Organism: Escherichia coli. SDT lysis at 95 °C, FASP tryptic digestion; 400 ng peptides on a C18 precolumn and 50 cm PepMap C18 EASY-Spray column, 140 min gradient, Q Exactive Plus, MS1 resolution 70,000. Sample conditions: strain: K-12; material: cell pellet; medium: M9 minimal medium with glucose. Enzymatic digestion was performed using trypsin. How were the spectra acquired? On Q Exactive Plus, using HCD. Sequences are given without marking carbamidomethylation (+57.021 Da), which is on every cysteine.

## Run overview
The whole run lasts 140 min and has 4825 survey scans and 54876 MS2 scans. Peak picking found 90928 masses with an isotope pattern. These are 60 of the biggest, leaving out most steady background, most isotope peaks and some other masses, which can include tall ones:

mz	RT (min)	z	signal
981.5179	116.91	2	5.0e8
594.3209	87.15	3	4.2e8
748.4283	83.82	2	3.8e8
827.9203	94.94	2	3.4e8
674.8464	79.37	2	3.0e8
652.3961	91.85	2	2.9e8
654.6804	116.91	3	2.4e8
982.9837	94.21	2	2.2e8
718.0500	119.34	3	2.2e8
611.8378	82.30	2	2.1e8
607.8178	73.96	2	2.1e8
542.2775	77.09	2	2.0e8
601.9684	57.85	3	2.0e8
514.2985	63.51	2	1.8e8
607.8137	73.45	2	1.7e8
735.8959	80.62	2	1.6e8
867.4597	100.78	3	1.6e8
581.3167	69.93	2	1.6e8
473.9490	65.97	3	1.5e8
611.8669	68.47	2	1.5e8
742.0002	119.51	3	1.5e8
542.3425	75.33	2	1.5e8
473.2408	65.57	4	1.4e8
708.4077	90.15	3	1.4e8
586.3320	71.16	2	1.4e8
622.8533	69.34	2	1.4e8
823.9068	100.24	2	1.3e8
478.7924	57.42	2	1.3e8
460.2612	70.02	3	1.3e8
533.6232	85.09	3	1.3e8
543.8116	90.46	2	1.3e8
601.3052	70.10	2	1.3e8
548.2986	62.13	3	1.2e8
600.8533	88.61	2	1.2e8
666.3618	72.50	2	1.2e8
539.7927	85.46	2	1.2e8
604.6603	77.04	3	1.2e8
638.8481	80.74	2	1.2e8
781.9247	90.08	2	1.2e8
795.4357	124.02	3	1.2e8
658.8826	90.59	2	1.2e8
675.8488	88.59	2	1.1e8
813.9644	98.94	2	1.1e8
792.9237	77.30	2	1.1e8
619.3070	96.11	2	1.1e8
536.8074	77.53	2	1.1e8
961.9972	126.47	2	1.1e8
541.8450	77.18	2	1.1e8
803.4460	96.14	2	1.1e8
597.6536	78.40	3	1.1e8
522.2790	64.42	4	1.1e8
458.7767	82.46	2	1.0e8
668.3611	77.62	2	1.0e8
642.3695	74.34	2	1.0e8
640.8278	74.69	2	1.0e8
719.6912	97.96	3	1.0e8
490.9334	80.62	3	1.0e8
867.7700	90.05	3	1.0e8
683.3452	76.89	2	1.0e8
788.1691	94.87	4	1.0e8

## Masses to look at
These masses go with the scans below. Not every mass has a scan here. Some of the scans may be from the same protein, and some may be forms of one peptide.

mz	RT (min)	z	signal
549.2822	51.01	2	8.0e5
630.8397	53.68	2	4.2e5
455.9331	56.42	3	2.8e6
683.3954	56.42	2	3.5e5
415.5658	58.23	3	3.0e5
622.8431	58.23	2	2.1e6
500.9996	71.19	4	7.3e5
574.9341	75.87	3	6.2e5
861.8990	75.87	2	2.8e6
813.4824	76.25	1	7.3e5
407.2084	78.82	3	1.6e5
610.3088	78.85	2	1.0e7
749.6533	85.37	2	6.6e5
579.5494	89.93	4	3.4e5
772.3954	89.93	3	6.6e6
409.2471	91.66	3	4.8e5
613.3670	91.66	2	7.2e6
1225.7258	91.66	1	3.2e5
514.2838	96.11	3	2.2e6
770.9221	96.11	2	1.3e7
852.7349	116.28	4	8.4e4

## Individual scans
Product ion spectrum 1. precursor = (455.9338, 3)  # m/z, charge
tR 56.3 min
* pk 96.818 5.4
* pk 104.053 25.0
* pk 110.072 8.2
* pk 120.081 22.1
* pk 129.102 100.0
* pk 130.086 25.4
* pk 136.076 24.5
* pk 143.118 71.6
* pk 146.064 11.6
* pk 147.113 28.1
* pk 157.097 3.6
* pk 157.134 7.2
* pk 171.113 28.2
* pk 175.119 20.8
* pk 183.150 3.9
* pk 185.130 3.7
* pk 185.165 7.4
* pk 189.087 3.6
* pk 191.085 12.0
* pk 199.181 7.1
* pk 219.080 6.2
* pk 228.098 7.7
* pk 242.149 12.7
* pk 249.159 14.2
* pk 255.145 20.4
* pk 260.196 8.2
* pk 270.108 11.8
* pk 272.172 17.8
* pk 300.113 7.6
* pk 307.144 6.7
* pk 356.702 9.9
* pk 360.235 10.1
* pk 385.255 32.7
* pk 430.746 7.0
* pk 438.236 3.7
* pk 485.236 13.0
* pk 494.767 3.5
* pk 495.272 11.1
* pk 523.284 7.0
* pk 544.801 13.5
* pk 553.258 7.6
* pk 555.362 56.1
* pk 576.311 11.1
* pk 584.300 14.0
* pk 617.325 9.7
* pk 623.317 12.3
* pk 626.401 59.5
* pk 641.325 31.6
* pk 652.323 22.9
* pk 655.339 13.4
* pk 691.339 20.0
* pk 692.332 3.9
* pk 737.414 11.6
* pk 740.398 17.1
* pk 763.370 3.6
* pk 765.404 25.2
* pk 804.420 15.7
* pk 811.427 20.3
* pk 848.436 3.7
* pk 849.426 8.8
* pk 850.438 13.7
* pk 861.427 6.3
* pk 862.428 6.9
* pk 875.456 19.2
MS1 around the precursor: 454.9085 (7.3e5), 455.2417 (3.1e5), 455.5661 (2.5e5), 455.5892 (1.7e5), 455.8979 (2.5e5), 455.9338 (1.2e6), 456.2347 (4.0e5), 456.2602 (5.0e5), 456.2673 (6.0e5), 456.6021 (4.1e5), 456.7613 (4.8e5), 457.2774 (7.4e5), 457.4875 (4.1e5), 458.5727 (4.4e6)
Shortlist:
1. GVKPGDSVAVALPR 99%
Source protein: Enterobactin synthase component F (entF, P11454)
Peaks accounted for: a2 (129.10), b2 (157.10), y1 (175.12), internal-AVA (242.15), y2-NH3 (255.15), internal-PGD (270.11), y2 (272.17), y3 (385.26), y5 (555.36), b7-H2O (623.32), y6 (626.40), b7 (641.33), b8 (740.40), b9 (811.43)

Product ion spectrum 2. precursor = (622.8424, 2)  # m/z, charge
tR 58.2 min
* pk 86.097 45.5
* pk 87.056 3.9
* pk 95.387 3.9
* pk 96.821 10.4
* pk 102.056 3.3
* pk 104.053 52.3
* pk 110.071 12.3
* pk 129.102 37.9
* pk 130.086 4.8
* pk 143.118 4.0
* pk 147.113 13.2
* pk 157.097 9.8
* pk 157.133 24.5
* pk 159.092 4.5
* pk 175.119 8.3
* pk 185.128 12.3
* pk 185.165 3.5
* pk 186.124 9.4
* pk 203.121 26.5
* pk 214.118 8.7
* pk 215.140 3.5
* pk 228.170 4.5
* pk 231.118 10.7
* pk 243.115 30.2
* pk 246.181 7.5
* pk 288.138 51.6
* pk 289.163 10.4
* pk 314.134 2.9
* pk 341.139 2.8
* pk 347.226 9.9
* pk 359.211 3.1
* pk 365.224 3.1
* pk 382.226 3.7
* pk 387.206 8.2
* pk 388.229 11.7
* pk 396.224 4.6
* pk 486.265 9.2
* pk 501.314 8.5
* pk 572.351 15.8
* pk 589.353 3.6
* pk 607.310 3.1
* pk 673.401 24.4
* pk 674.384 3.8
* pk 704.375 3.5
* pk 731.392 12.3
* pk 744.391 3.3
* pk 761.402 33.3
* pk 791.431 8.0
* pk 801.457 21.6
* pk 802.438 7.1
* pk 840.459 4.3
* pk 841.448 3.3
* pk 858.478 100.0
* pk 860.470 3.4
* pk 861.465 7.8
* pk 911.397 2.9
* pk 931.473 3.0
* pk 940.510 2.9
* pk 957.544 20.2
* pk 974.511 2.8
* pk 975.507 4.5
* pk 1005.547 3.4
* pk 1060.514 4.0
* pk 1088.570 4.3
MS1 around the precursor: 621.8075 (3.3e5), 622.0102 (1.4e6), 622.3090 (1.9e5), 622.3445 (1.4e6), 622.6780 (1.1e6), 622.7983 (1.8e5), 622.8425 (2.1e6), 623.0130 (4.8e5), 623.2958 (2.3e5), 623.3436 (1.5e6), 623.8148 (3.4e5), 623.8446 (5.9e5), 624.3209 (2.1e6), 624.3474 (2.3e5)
Shortlist:
1. GVMVGQTAIVNR 99%
Source protein: Enterobactin synthase component F (entF, P11454)
Peaks accounted for: immonium L/I (86.10), immonium N (87.06), immonium M (104.05), a2 (129.10), b2 (157.10), internal-AI-CO (157.13), y1 (175.12), internal-AI (185.13), internal-VN-CO (186.12), internal-VM-CO (203.12), internal-VN (214.12), internal-VM (231.12), b3 (288.14), y2 (289.16), a4 (359.21), b4 (387.21), y3 (388.23), y4 (501.31), y5 (572.35), y6 (673.40), y7 (801.46), y8-NH3 (841.45), y8 (858.48), y9 (957.54)
Likely co-fragmented peptide: VKHPSEIVNVGDEITVK (3+, m/z 622.01): y1 (147.11), b2 (228.17), y2 (246.18), y3 (347.23), y5 (589.35), y7 (761.40), y8 (860.47), y9 (974.51)

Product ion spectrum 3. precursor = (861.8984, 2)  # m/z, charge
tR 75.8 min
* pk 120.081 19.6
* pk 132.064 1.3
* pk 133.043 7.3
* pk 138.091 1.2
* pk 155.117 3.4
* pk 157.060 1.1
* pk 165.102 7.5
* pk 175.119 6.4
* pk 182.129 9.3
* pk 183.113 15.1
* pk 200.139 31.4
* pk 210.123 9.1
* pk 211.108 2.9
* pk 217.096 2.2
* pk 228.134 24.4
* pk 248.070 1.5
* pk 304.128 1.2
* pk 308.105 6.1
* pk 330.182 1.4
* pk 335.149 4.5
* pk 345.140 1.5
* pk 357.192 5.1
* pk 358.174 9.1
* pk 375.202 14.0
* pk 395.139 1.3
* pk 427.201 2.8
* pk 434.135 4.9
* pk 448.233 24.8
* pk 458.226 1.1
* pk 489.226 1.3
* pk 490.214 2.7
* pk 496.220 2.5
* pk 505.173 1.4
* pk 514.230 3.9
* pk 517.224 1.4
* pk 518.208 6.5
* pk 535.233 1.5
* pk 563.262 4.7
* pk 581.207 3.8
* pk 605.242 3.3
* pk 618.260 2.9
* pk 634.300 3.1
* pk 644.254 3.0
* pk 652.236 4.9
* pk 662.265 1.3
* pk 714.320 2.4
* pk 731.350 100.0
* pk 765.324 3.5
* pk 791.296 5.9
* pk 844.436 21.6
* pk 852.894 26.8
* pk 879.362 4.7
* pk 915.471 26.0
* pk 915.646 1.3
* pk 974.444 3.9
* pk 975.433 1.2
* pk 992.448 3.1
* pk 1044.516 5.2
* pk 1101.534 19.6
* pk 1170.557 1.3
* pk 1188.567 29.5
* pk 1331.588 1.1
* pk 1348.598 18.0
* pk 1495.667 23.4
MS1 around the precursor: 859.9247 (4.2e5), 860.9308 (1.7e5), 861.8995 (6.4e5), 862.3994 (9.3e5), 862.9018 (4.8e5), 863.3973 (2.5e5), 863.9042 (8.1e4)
Shortlist:
1. QVFCSGEALPADLCR 99%
Source protein: Enterobactin synthase component F (entF, P11454)
Peaks accounted for: immonium F (120.08), immonium C(cam) (133.04), y1 (175.12), a2 (200.14), b2-H2O (210.12), b2-NH3 (211.11), b2 (228.13), internal-CS (248.07), internal-FC (308.11), y2 (335.15), internal-SGEA (345.14), b3-H2O (357.19), b3-NH3 (358.17), b3 (375.20), internal-FCS (395.14), internal-CSGE (434.14), y3 (448.23), b4-H2O (517.22), b4-NH3 (518.21), b4 (535.23), y4 (563.26), b5-NH3 (605.24), y5 (634.30), b6-NH3 (662.27), y6-NH3 (714.32), y6 (731.35), b7-NH3 (791.30), y7 (844.44), precursor-H2O^2+ (852.89), b8 (879.36), y8 (915.47), b9-H2O (974.44), b9 (992.45), y9 (1044.52), y10 (1101.53), y11-H2O (1170.56), y11 (1188.57), y12 (1348.60), y13 (1495.67)

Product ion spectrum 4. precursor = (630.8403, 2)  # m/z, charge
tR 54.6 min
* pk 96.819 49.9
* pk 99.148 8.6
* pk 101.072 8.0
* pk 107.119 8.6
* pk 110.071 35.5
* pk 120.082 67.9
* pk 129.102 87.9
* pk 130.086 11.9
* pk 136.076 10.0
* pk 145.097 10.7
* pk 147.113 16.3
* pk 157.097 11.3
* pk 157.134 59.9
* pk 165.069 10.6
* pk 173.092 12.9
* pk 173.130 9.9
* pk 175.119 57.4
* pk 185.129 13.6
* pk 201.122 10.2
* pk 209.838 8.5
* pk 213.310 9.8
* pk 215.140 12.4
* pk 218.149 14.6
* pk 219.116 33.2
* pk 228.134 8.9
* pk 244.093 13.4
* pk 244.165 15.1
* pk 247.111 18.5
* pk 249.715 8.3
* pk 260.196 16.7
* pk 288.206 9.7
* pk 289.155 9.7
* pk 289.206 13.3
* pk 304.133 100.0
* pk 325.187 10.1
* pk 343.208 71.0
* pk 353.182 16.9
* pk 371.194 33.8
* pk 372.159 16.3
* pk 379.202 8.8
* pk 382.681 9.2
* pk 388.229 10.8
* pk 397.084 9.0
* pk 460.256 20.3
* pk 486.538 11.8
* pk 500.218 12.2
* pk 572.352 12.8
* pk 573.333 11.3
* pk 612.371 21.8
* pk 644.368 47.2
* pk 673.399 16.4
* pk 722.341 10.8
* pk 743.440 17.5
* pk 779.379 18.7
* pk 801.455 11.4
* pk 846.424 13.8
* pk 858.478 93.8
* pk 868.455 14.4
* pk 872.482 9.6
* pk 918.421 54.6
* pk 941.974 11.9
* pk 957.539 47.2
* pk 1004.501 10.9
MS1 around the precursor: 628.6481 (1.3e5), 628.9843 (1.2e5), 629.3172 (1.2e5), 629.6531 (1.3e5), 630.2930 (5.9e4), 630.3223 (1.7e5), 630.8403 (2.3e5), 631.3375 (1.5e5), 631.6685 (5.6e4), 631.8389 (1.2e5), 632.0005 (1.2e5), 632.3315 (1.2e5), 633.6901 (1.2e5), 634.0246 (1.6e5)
Relative to scan 2, this peptide measures about 16.00 Da heavier. The peaks in common include scan 2's b2, y1, y3, y5, y6, y7, y8 and y9. Moved by the same mass: scan 2's b3 to 304.13.
Shortlist:
1. GVM(+15.99)VGQTAIVNR 99%
Source protein: Enterobactin synthase component F (entF, P11454)
Peaks accounted for: immonium Q (101.07), a2 (129.10), b2 (157.10), y1 (175.12), b3 (304.13), y3 (388.23), y5 (572.35), y6 (673.40), y7 (801.46), y8 (858.48), y9 (957.54)

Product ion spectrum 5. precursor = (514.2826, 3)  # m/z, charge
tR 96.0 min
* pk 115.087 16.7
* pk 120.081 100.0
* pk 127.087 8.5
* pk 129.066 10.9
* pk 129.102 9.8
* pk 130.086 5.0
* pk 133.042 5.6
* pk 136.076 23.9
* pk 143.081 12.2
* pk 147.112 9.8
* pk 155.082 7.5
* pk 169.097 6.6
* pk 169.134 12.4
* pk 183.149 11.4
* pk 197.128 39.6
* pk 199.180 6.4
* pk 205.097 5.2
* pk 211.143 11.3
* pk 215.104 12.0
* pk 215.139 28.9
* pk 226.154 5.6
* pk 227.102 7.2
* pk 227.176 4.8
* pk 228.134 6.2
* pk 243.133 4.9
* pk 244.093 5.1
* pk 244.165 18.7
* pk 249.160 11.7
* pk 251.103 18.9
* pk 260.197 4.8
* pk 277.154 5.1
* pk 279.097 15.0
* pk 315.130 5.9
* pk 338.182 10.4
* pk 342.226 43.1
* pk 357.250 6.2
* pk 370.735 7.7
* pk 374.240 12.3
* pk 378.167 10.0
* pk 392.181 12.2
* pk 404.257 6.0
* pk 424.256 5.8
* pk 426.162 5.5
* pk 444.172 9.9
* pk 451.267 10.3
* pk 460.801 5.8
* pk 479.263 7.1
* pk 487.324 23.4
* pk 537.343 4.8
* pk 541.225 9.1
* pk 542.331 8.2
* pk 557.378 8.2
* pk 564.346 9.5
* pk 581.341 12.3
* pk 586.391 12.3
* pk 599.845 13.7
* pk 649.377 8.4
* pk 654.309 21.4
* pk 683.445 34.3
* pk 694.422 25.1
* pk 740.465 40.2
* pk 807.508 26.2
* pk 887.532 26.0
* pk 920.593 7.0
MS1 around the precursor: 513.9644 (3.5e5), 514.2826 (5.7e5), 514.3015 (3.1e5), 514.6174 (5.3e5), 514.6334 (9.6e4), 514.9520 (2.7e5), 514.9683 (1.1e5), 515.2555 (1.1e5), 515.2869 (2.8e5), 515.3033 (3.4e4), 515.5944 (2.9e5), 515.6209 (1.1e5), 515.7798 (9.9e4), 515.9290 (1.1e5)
Shortlist:
1. AAGDEPLFGPVLNIK 99%
Source protein: Enterobactin synthase component F (entF, P11454)
Peaks accounted for: a2 (115.09), immonium F (120.08), internal-GP-CO (127.09), internal-AG (129.07), y1-H2O (129.10), y1-NH3 (130.09), b2 (143.08), y1 (147.11), internal-GP (155.08), internal-PV-CO (169.13), internal-PL-CO (183.15), internal-PV (197.13), internal-FG (205.10), internal-PL (211.14), internal-EP (227.10), internal-LN (228.13), internal-AGD (244.09), y4^2+ (244.17), y2 (260.20), b4 (315.13), y6^2+ (342.23), y7^2+ (370.74), y3 (374.24), internal-PVLN (424.26), b5-H2O (426.16), b5 (444.17), y4 (487.32), internal-PVLNI (537.34), b6 (541.23), y5 (586.39), b7 (654.31), y6 (683.45), y7 (740.47), y8 (887.53)
Likely co-fragmented peptide: EIVDYLLLSHLPK (3+, m/z 513.96): b2 (243.13), y3 (357.25), y5 (581.34), y6 (694.42), y7 (807.51), y8 (920.59)

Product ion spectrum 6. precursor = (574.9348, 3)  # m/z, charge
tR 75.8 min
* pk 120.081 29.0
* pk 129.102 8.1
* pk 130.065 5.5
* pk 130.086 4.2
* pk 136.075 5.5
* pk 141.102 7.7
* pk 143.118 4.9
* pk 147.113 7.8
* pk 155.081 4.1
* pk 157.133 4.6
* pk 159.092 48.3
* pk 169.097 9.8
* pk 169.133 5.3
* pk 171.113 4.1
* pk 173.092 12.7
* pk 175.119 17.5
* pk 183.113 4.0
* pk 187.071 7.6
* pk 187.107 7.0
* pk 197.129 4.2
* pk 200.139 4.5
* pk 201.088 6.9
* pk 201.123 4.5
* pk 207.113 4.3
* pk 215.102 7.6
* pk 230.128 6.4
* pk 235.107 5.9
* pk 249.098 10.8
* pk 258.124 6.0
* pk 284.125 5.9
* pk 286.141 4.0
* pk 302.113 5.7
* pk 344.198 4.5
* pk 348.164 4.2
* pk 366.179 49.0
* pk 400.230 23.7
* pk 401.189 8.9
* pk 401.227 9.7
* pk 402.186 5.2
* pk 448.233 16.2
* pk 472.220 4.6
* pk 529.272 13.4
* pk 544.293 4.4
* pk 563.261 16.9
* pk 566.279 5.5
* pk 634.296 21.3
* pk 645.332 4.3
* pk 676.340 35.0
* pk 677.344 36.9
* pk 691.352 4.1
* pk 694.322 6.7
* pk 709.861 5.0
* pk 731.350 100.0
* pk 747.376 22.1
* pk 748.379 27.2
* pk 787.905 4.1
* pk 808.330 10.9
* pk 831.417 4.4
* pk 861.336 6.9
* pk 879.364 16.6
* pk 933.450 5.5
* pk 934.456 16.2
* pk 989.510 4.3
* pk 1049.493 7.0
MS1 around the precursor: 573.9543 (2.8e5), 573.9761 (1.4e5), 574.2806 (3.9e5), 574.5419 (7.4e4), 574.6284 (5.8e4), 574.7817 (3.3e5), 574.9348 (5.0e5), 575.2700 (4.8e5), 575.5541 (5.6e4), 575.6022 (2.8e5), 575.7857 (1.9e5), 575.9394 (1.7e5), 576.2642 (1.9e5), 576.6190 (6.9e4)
The same neutral mass as scan 3, in a different charge state and at about the same time. Recurring here: that scan's b8, y1, y3, y4, y5 and y6.
Shortlist:
1. QVFCSGEALPADLCR 99%
Source protein: Enterobactin synthase component F (entF, P11454)
Peaks accounted for: immonium F (120.08), y1 (175.12), a2 (200.14), internal-PAD (284.13), y6^2+ (366.18), y3 (448.23), y4 (563.26), y5 (634.30), y6 (731.35), b7 (808.33), b8 (879.36)

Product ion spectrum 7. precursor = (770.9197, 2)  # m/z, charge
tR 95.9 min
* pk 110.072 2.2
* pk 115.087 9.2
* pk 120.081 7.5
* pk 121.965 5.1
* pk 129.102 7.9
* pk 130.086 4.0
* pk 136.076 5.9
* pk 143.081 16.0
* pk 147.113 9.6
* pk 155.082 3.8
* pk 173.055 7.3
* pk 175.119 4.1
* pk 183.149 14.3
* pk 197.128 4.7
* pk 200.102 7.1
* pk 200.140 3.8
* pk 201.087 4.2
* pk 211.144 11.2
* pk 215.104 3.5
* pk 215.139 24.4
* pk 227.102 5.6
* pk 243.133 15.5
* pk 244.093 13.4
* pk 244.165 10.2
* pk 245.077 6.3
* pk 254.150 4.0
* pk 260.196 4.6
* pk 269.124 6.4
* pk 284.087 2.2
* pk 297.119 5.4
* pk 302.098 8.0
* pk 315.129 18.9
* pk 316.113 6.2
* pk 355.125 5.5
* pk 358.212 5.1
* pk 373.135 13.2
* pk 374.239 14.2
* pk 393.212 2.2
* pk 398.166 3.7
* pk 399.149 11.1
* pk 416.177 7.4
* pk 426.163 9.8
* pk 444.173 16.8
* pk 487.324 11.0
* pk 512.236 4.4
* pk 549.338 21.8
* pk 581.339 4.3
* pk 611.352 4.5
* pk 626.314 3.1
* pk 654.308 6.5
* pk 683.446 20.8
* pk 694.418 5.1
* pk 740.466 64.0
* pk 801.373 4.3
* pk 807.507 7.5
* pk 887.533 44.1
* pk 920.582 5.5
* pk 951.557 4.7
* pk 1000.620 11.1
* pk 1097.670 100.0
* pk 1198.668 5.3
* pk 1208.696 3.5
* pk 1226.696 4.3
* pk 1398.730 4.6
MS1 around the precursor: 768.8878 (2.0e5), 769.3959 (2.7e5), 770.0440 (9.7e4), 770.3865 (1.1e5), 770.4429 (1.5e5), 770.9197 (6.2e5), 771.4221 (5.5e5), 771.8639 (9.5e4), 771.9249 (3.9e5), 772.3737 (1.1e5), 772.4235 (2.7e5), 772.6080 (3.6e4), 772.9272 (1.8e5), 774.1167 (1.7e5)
The same neutral mass as scan 5, in a different charge state and at about the same time. The peaks in common include that scan's b7, y1, y2, y3, y4, y6, y7 and y8.
Shortlist:
1. AAGDEPLFGPVLNIK 99%
Source protein: Enterobactin synthase component F (entF, P11454)
Peaks accounted for: a2 (115.09), immonium F (120.08), y1-H2O (129.10), y1-NH3 (130.09), b2 (143.08), y1 (147.11), internal-GP (155.08), internal-GD (173.06), internal-PL-CO (183.15), internal-PV (197.13), b3 (200.10), internal-PL (211.14), internal-EP (227.10), internal-AGD (244.09), internal-DE (245.08), internal-GPV (254.15), y2 (260.20), internal-GDE-H2O (284.09), b4-H2O (297.12), internal-GDE (302.10), b4 (315.13), internal-PLF (358.21), internal-AGDE (373.14), y3 (374.24), internal-GDEP (399.15), a5 (416.18), b5-H2O (426.16), b5 (444.17), y4 (487.32), y10^2+ (549.34), internal-PLFGPV (611.35), a7 (626.31), b7 (654.31), y6 (683.45), y7 (740.47), b8 (801.37), y8 (887.53), y9 (1000.62), y10 (1097.67), y11-H2O (1208.70)

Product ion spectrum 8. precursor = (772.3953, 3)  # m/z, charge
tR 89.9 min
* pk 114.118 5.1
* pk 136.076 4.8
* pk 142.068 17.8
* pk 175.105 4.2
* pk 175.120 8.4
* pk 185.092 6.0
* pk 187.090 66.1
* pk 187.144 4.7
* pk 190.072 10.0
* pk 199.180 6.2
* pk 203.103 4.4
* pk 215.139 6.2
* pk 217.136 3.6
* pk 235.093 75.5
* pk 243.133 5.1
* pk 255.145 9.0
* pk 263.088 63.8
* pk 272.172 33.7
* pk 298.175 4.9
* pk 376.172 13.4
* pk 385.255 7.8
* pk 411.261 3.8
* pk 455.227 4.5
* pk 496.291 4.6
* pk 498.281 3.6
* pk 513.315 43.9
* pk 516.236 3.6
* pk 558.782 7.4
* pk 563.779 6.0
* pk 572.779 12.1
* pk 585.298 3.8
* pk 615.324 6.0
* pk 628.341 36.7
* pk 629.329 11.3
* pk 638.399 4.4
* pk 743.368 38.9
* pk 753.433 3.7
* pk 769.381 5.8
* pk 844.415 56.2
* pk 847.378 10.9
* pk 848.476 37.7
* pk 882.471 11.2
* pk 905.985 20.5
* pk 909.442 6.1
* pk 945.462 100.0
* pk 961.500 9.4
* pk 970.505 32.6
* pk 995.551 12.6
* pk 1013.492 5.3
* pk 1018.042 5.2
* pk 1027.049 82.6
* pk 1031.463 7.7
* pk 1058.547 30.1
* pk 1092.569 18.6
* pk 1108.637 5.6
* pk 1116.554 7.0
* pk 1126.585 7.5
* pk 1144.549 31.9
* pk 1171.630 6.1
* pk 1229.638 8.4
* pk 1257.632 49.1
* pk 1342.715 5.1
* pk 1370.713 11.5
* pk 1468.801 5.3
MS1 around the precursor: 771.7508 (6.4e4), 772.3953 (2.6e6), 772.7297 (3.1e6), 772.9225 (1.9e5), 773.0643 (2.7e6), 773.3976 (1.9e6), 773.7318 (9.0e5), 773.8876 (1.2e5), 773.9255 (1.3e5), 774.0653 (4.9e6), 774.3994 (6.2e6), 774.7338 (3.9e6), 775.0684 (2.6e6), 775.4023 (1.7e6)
Shortlist:
1. MMLEDARPSLLITTDDQLPR 99%
Source protein: Enterobactin synthase component F (entF, P11454)
Peaks accounted for: y1 (175.12), internal-PS (185.09), internal-IT-CO (187.14), internal-TT (203.10), internal-IT (215.14), a2 (235.09), internal-LE (243.13), y2-NH3 (255.15), b2 (263.09), y2 (272.17), internal-PSL (298.18), b3 (376.17), y3 (385.26), internal-PSLL (411.26), y4-NH3 (496.29), y4 (513.32), b9^2+ (516.24), b10^2+ (572.78), y5 (628.34), y6 (743.37), y7 (844.42), b7 (847.38), y15^2+ (848.48), y16^2+ (905.99), y8 (945.46), y17-H2O^2+ (961.50), y17^2+ (970.51), y18-H2O^2+ (1018.04), y18^2+ (1027.05), b9 (1031.46), y9 (1058.55), y19^2+ (1092.57), a10 (1116.55), b10 (1144.55), y10 (1171.63), a11 (1229.64), b11 (1257.63), a12 (1342.72), b12 (1370.71), y13 (1468.80)

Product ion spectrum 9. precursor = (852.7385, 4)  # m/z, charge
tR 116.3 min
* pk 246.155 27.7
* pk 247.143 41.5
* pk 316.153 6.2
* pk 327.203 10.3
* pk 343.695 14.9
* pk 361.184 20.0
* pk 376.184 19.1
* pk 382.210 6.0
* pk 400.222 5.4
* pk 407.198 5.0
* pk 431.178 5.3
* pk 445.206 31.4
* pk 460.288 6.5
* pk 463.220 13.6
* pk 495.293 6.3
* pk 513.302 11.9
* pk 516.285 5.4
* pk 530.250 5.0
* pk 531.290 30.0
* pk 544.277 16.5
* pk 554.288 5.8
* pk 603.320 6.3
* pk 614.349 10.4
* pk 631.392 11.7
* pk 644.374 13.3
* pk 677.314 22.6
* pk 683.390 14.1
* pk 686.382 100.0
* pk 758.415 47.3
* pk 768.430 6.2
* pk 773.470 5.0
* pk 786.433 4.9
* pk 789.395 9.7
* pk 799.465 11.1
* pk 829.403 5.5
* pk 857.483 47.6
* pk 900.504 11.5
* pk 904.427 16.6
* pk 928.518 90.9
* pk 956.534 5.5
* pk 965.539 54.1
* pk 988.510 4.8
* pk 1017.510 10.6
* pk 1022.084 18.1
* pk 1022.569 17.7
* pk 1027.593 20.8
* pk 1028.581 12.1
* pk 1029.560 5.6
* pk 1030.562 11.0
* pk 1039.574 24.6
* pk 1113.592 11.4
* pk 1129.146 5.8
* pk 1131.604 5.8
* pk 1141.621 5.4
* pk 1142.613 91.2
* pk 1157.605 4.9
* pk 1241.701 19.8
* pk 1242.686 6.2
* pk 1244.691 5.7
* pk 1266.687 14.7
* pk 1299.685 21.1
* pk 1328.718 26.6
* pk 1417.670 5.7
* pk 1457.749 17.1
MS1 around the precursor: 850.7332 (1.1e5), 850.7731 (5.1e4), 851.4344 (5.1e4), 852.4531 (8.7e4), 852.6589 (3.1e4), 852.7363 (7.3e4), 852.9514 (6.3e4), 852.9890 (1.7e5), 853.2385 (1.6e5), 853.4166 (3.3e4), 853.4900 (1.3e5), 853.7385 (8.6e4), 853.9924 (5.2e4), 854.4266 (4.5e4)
Shortlist:
1. LGSAALTATGPVLNVLPLGIHIAAQETLPELATR 90%
Source protein: Enterobactin synthase component F (entF, P11454)
Peaks accounted for: internal-VLN (327.20), y6^2+ (343.70), b5-H2O (382.21), b5 (400.22), y4 (460.29), b6-H2O (495.29), b6 (513.30), b7 (614.35), internal-PLGIHI (631.39), y6 (686.38), b9-H2O (768.43), b9 (786.43), y7 (799.47), y8 (900.50), y18-H2O^2+ (956.53), y18^2+ (965.54), y19^2+ (1022.08), y9 (1029.56), b12 (1039.57), y10 (1157.61), b14 (1266.69), y12 (1299.69)

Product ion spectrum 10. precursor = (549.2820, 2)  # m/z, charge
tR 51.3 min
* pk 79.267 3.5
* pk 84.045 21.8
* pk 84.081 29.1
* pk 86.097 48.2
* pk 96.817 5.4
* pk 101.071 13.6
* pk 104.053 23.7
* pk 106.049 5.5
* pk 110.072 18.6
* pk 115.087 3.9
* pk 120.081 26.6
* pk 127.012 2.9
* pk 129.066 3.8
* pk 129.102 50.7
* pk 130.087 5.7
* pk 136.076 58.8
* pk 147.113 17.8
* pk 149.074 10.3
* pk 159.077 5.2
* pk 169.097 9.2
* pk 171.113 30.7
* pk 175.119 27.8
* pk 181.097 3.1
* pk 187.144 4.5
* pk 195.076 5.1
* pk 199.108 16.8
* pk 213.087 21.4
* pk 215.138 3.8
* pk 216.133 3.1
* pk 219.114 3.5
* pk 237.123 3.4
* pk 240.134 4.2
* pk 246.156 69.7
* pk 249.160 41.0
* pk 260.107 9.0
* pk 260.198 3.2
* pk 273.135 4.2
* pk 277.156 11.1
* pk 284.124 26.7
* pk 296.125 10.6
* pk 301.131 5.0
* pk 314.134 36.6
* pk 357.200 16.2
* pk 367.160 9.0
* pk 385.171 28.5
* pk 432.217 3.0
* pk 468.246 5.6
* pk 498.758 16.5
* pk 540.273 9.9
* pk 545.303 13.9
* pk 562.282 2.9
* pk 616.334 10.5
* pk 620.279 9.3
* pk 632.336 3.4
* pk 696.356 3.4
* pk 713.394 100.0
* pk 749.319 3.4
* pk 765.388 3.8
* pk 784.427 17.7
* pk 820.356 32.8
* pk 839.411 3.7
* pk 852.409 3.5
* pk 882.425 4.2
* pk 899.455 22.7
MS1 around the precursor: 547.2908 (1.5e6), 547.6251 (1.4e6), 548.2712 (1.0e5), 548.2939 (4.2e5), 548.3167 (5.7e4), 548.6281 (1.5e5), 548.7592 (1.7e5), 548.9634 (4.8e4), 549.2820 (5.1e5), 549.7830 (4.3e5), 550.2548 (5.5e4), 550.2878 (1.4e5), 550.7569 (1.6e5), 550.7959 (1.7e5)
Shortlist:
1. TPDAPALADAR 99%
Source protein: Enterobactin synthase component F (entF, P11454)
Peaks accounted for: immonium L/I (86.10), internal-AP (169.10), a2 (171.11), y1 (175.12), b2-H2O (181.10), b2 (199.11), internal-PD (213.09), internal-APA (240.13), y2 (246.16), internal-PDA (284.12), b3-H2O (296.13), b3 (314.13), y7^2+ (357.20), b4-H2O (367.16), b4 (385.17), y4 (432.22), internal-PALAD (468.25), y10^2+ (498.76), precursor-H2O^2+ (540.27), y5 (545.30), y6 (616.33), y7 (713.39), y8 (784.43), b9 (852.41), y9-NH3 (882.43), y9 (899.46)

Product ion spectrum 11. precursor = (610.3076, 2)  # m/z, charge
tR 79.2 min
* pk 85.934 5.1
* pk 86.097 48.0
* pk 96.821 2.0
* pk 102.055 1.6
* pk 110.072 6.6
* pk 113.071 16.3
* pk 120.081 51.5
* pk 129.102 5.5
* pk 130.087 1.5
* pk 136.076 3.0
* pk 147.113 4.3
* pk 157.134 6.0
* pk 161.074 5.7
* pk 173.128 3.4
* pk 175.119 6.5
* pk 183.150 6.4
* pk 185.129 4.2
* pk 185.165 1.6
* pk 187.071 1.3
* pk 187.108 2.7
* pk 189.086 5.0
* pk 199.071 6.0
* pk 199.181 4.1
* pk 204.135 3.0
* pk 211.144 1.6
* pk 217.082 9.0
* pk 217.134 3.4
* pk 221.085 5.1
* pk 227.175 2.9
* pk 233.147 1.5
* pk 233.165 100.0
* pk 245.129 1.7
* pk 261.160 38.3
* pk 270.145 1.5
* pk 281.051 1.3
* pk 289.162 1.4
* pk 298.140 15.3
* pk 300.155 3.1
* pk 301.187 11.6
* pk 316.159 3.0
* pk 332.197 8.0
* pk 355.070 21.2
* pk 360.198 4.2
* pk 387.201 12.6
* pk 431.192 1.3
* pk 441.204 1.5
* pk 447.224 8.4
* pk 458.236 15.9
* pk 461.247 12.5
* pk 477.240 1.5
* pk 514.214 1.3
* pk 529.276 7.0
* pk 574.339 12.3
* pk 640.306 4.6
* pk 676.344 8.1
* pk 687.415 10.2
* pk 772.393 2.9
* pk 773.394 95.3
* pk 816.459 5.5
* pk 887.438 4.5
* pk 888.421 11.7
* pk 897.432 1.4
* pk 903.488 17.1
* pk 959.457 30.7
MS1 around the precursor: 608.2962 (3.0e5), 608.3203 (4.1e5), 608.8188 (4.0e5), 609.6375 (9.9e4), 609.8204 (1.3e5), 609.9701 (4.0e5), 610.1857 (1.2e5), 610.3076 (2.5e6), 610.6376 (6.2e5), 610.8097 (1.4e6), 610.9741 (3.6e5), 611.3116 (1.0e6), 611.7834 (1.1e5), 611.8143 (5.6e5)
Shortlist:
1. FIADPFAPGER 99%
Source protein: Enterobactin synthase component F (entF, P11454)
Peaks accounted for: immonium L/I (86.10), immonium E (102.06), immonium F (120.08), internal-IA-CO (157.13), y1 (175.12), internal-IA (185.13), internal-AD (187.07), internal-PF-CO (217.13), a2 (233.17), internal-PF (245.13), b2 (261.16), internal-IAD (300.16), b3 (332.20), y7^2+ (387.20), internal-ADPF (431.19), y4-NH3 (441.20), b4 (447.22), y4 (458.24), y5 (529.28), y6 (676.34), y7 (773.39), y8 (888.42), y9 (959.46)
Likely co-fragmented peptide: DTVSELLTANR (2+, m/z 609.82): b2 (217.08), y2 (289.16), y3 (360.20), y4 (461.25), y6 (687.42), y7 (816.46), y8 (903.49)

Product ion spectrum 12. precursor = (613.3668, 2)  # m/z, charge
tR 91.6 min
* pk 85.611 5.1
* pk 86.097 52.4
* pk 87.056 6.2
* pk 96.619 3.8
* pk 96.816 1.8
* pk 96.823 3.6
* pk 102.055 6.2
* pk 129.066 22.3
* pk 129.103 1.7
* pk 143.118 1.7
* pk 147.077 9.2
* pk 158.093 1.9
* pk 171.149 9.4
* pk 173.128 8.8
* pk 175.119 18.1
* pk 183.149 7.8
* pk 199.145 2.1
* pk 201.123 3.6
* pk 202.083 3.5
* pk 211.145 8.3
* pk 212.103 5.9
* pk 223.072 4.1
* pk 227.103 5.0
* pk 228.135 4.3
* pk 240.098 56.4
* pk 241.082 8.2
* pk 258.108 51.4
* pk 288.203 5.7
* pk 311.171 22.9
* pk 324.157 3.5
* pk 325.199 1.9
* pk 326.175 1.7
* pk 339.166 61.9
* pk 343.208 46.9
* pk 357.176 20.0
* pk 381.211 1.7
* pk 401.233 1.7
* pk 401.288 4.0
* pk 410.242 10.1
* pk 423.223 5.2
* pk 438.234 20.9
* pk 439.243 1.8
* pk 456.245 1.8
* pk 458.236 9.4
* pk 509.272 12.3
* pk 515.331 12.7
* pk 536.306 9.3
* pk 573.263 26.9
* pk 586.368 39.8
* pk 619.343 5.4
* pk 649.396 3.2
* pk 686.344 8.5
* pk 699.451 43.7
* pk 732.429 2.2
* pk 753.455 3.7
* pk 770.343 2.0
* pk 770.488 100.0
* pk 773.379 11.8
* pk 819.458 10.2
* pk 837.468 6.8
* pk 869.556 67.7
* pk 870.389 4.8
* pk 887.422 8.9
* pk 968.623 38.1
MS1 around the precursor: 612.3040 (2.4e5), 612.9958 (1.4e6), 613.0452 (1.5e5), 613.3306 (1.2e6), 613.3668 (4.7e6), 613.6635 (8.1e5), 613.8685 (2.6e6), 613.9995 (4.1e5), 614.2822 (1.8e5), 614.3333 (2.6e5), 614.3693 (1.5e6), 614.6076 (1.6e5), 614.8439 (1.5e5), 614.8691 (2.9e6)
Shortlist:
1. EQVVALANLLR 99%
Source protein: Enterobactin synthase component F (entF, P11454)
Peaks accounted for: immonium L/I (86.10), immonium N (87.06), a1 (102.06), y1-NH3 (158.09), internal-VV-CO (171.15), y1 (175.12), internal-VV (199.15), internal-QV (228.14), b2-H2O (240.10), b2-NH3 (241.08), b2 (258.11), y2 (288.20), b3-H2O (339.17), b3 (357.18), y3 (401.29), b4-H2O (438.23), b4 (456.25), b5-H2O (509.27), y4 (515.33), y5 (586.37), y6 (699.45), y7-NH3 (753.46), y7 (770.49), y8 (869.56), y9 (968.62)
Likely co-fragmented peptide: IPPEVLTSLNSIDDPAR (3+, m/z 613.00): b2 (211.15), y3 (343.21), y4 (458.24), b5 (536.31), y5 (573.26), b6 (649.40), y6 (686.34), y7 (773.38), b8 (837.47), y8 (887.42)

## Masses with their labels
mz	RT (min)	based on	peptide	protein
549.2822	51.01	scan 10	TPDAPALADAR	entF
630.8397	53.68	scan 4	GVM(+15.99)VGQTAIVNR	entF
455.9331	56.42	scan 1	GVKPGDSVAVALPR	entF
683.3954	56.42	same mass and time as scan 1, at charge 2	GVKPGDSVAVALPR	entF
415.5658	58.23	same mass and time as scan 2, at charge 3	GVMVGQTAIVNR	entF
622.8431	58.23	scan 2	GVMVGQTAIVNR	entF
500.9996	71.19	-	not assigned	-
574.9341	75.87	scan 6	QVFCSGEALPADLCR	entF
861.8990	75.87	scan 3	QVFCSGEALPADLCR	entF
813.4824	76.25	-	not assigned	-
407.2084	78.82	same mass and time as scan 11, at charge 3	FIADPFAPGER	entF
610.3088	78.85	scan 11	FIADPFAPGER	entF
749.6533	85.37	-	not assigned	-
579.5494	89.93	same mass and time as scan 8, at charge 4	MMLEDARPSLLITTDDQLPR	entF
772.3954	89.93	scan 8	MMLEDARPSLLITTDDQLPR	entF
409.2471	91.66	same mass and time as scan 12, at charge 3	EQVVALANLLR	entF
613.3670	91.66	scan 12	EQVVALANLLR	entF
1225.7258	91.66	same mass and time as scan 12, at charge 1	EQVVALANLLR	entF
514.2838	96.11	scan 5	AAGDEPLFGPVLNIK	entF
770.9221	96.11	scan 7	AAGDEPLFGPVLNIK	entF
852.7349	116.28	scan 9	LGSAALTATGPVLNVLPLGIHIAAQETLPELATR	entF

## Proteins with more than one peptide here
- Scans 1, 2, 3, 4, 5, 6, 7, 8, 9, 10, 11 and 12: 9 peptides of Enterobactin synthase component F (entF, P11454). These scans cover residues 279-312, 338-352, 468-478, 488-498, 501-514, 546-565, 612-623, 718-732 and 824-834 of its 1293 residues.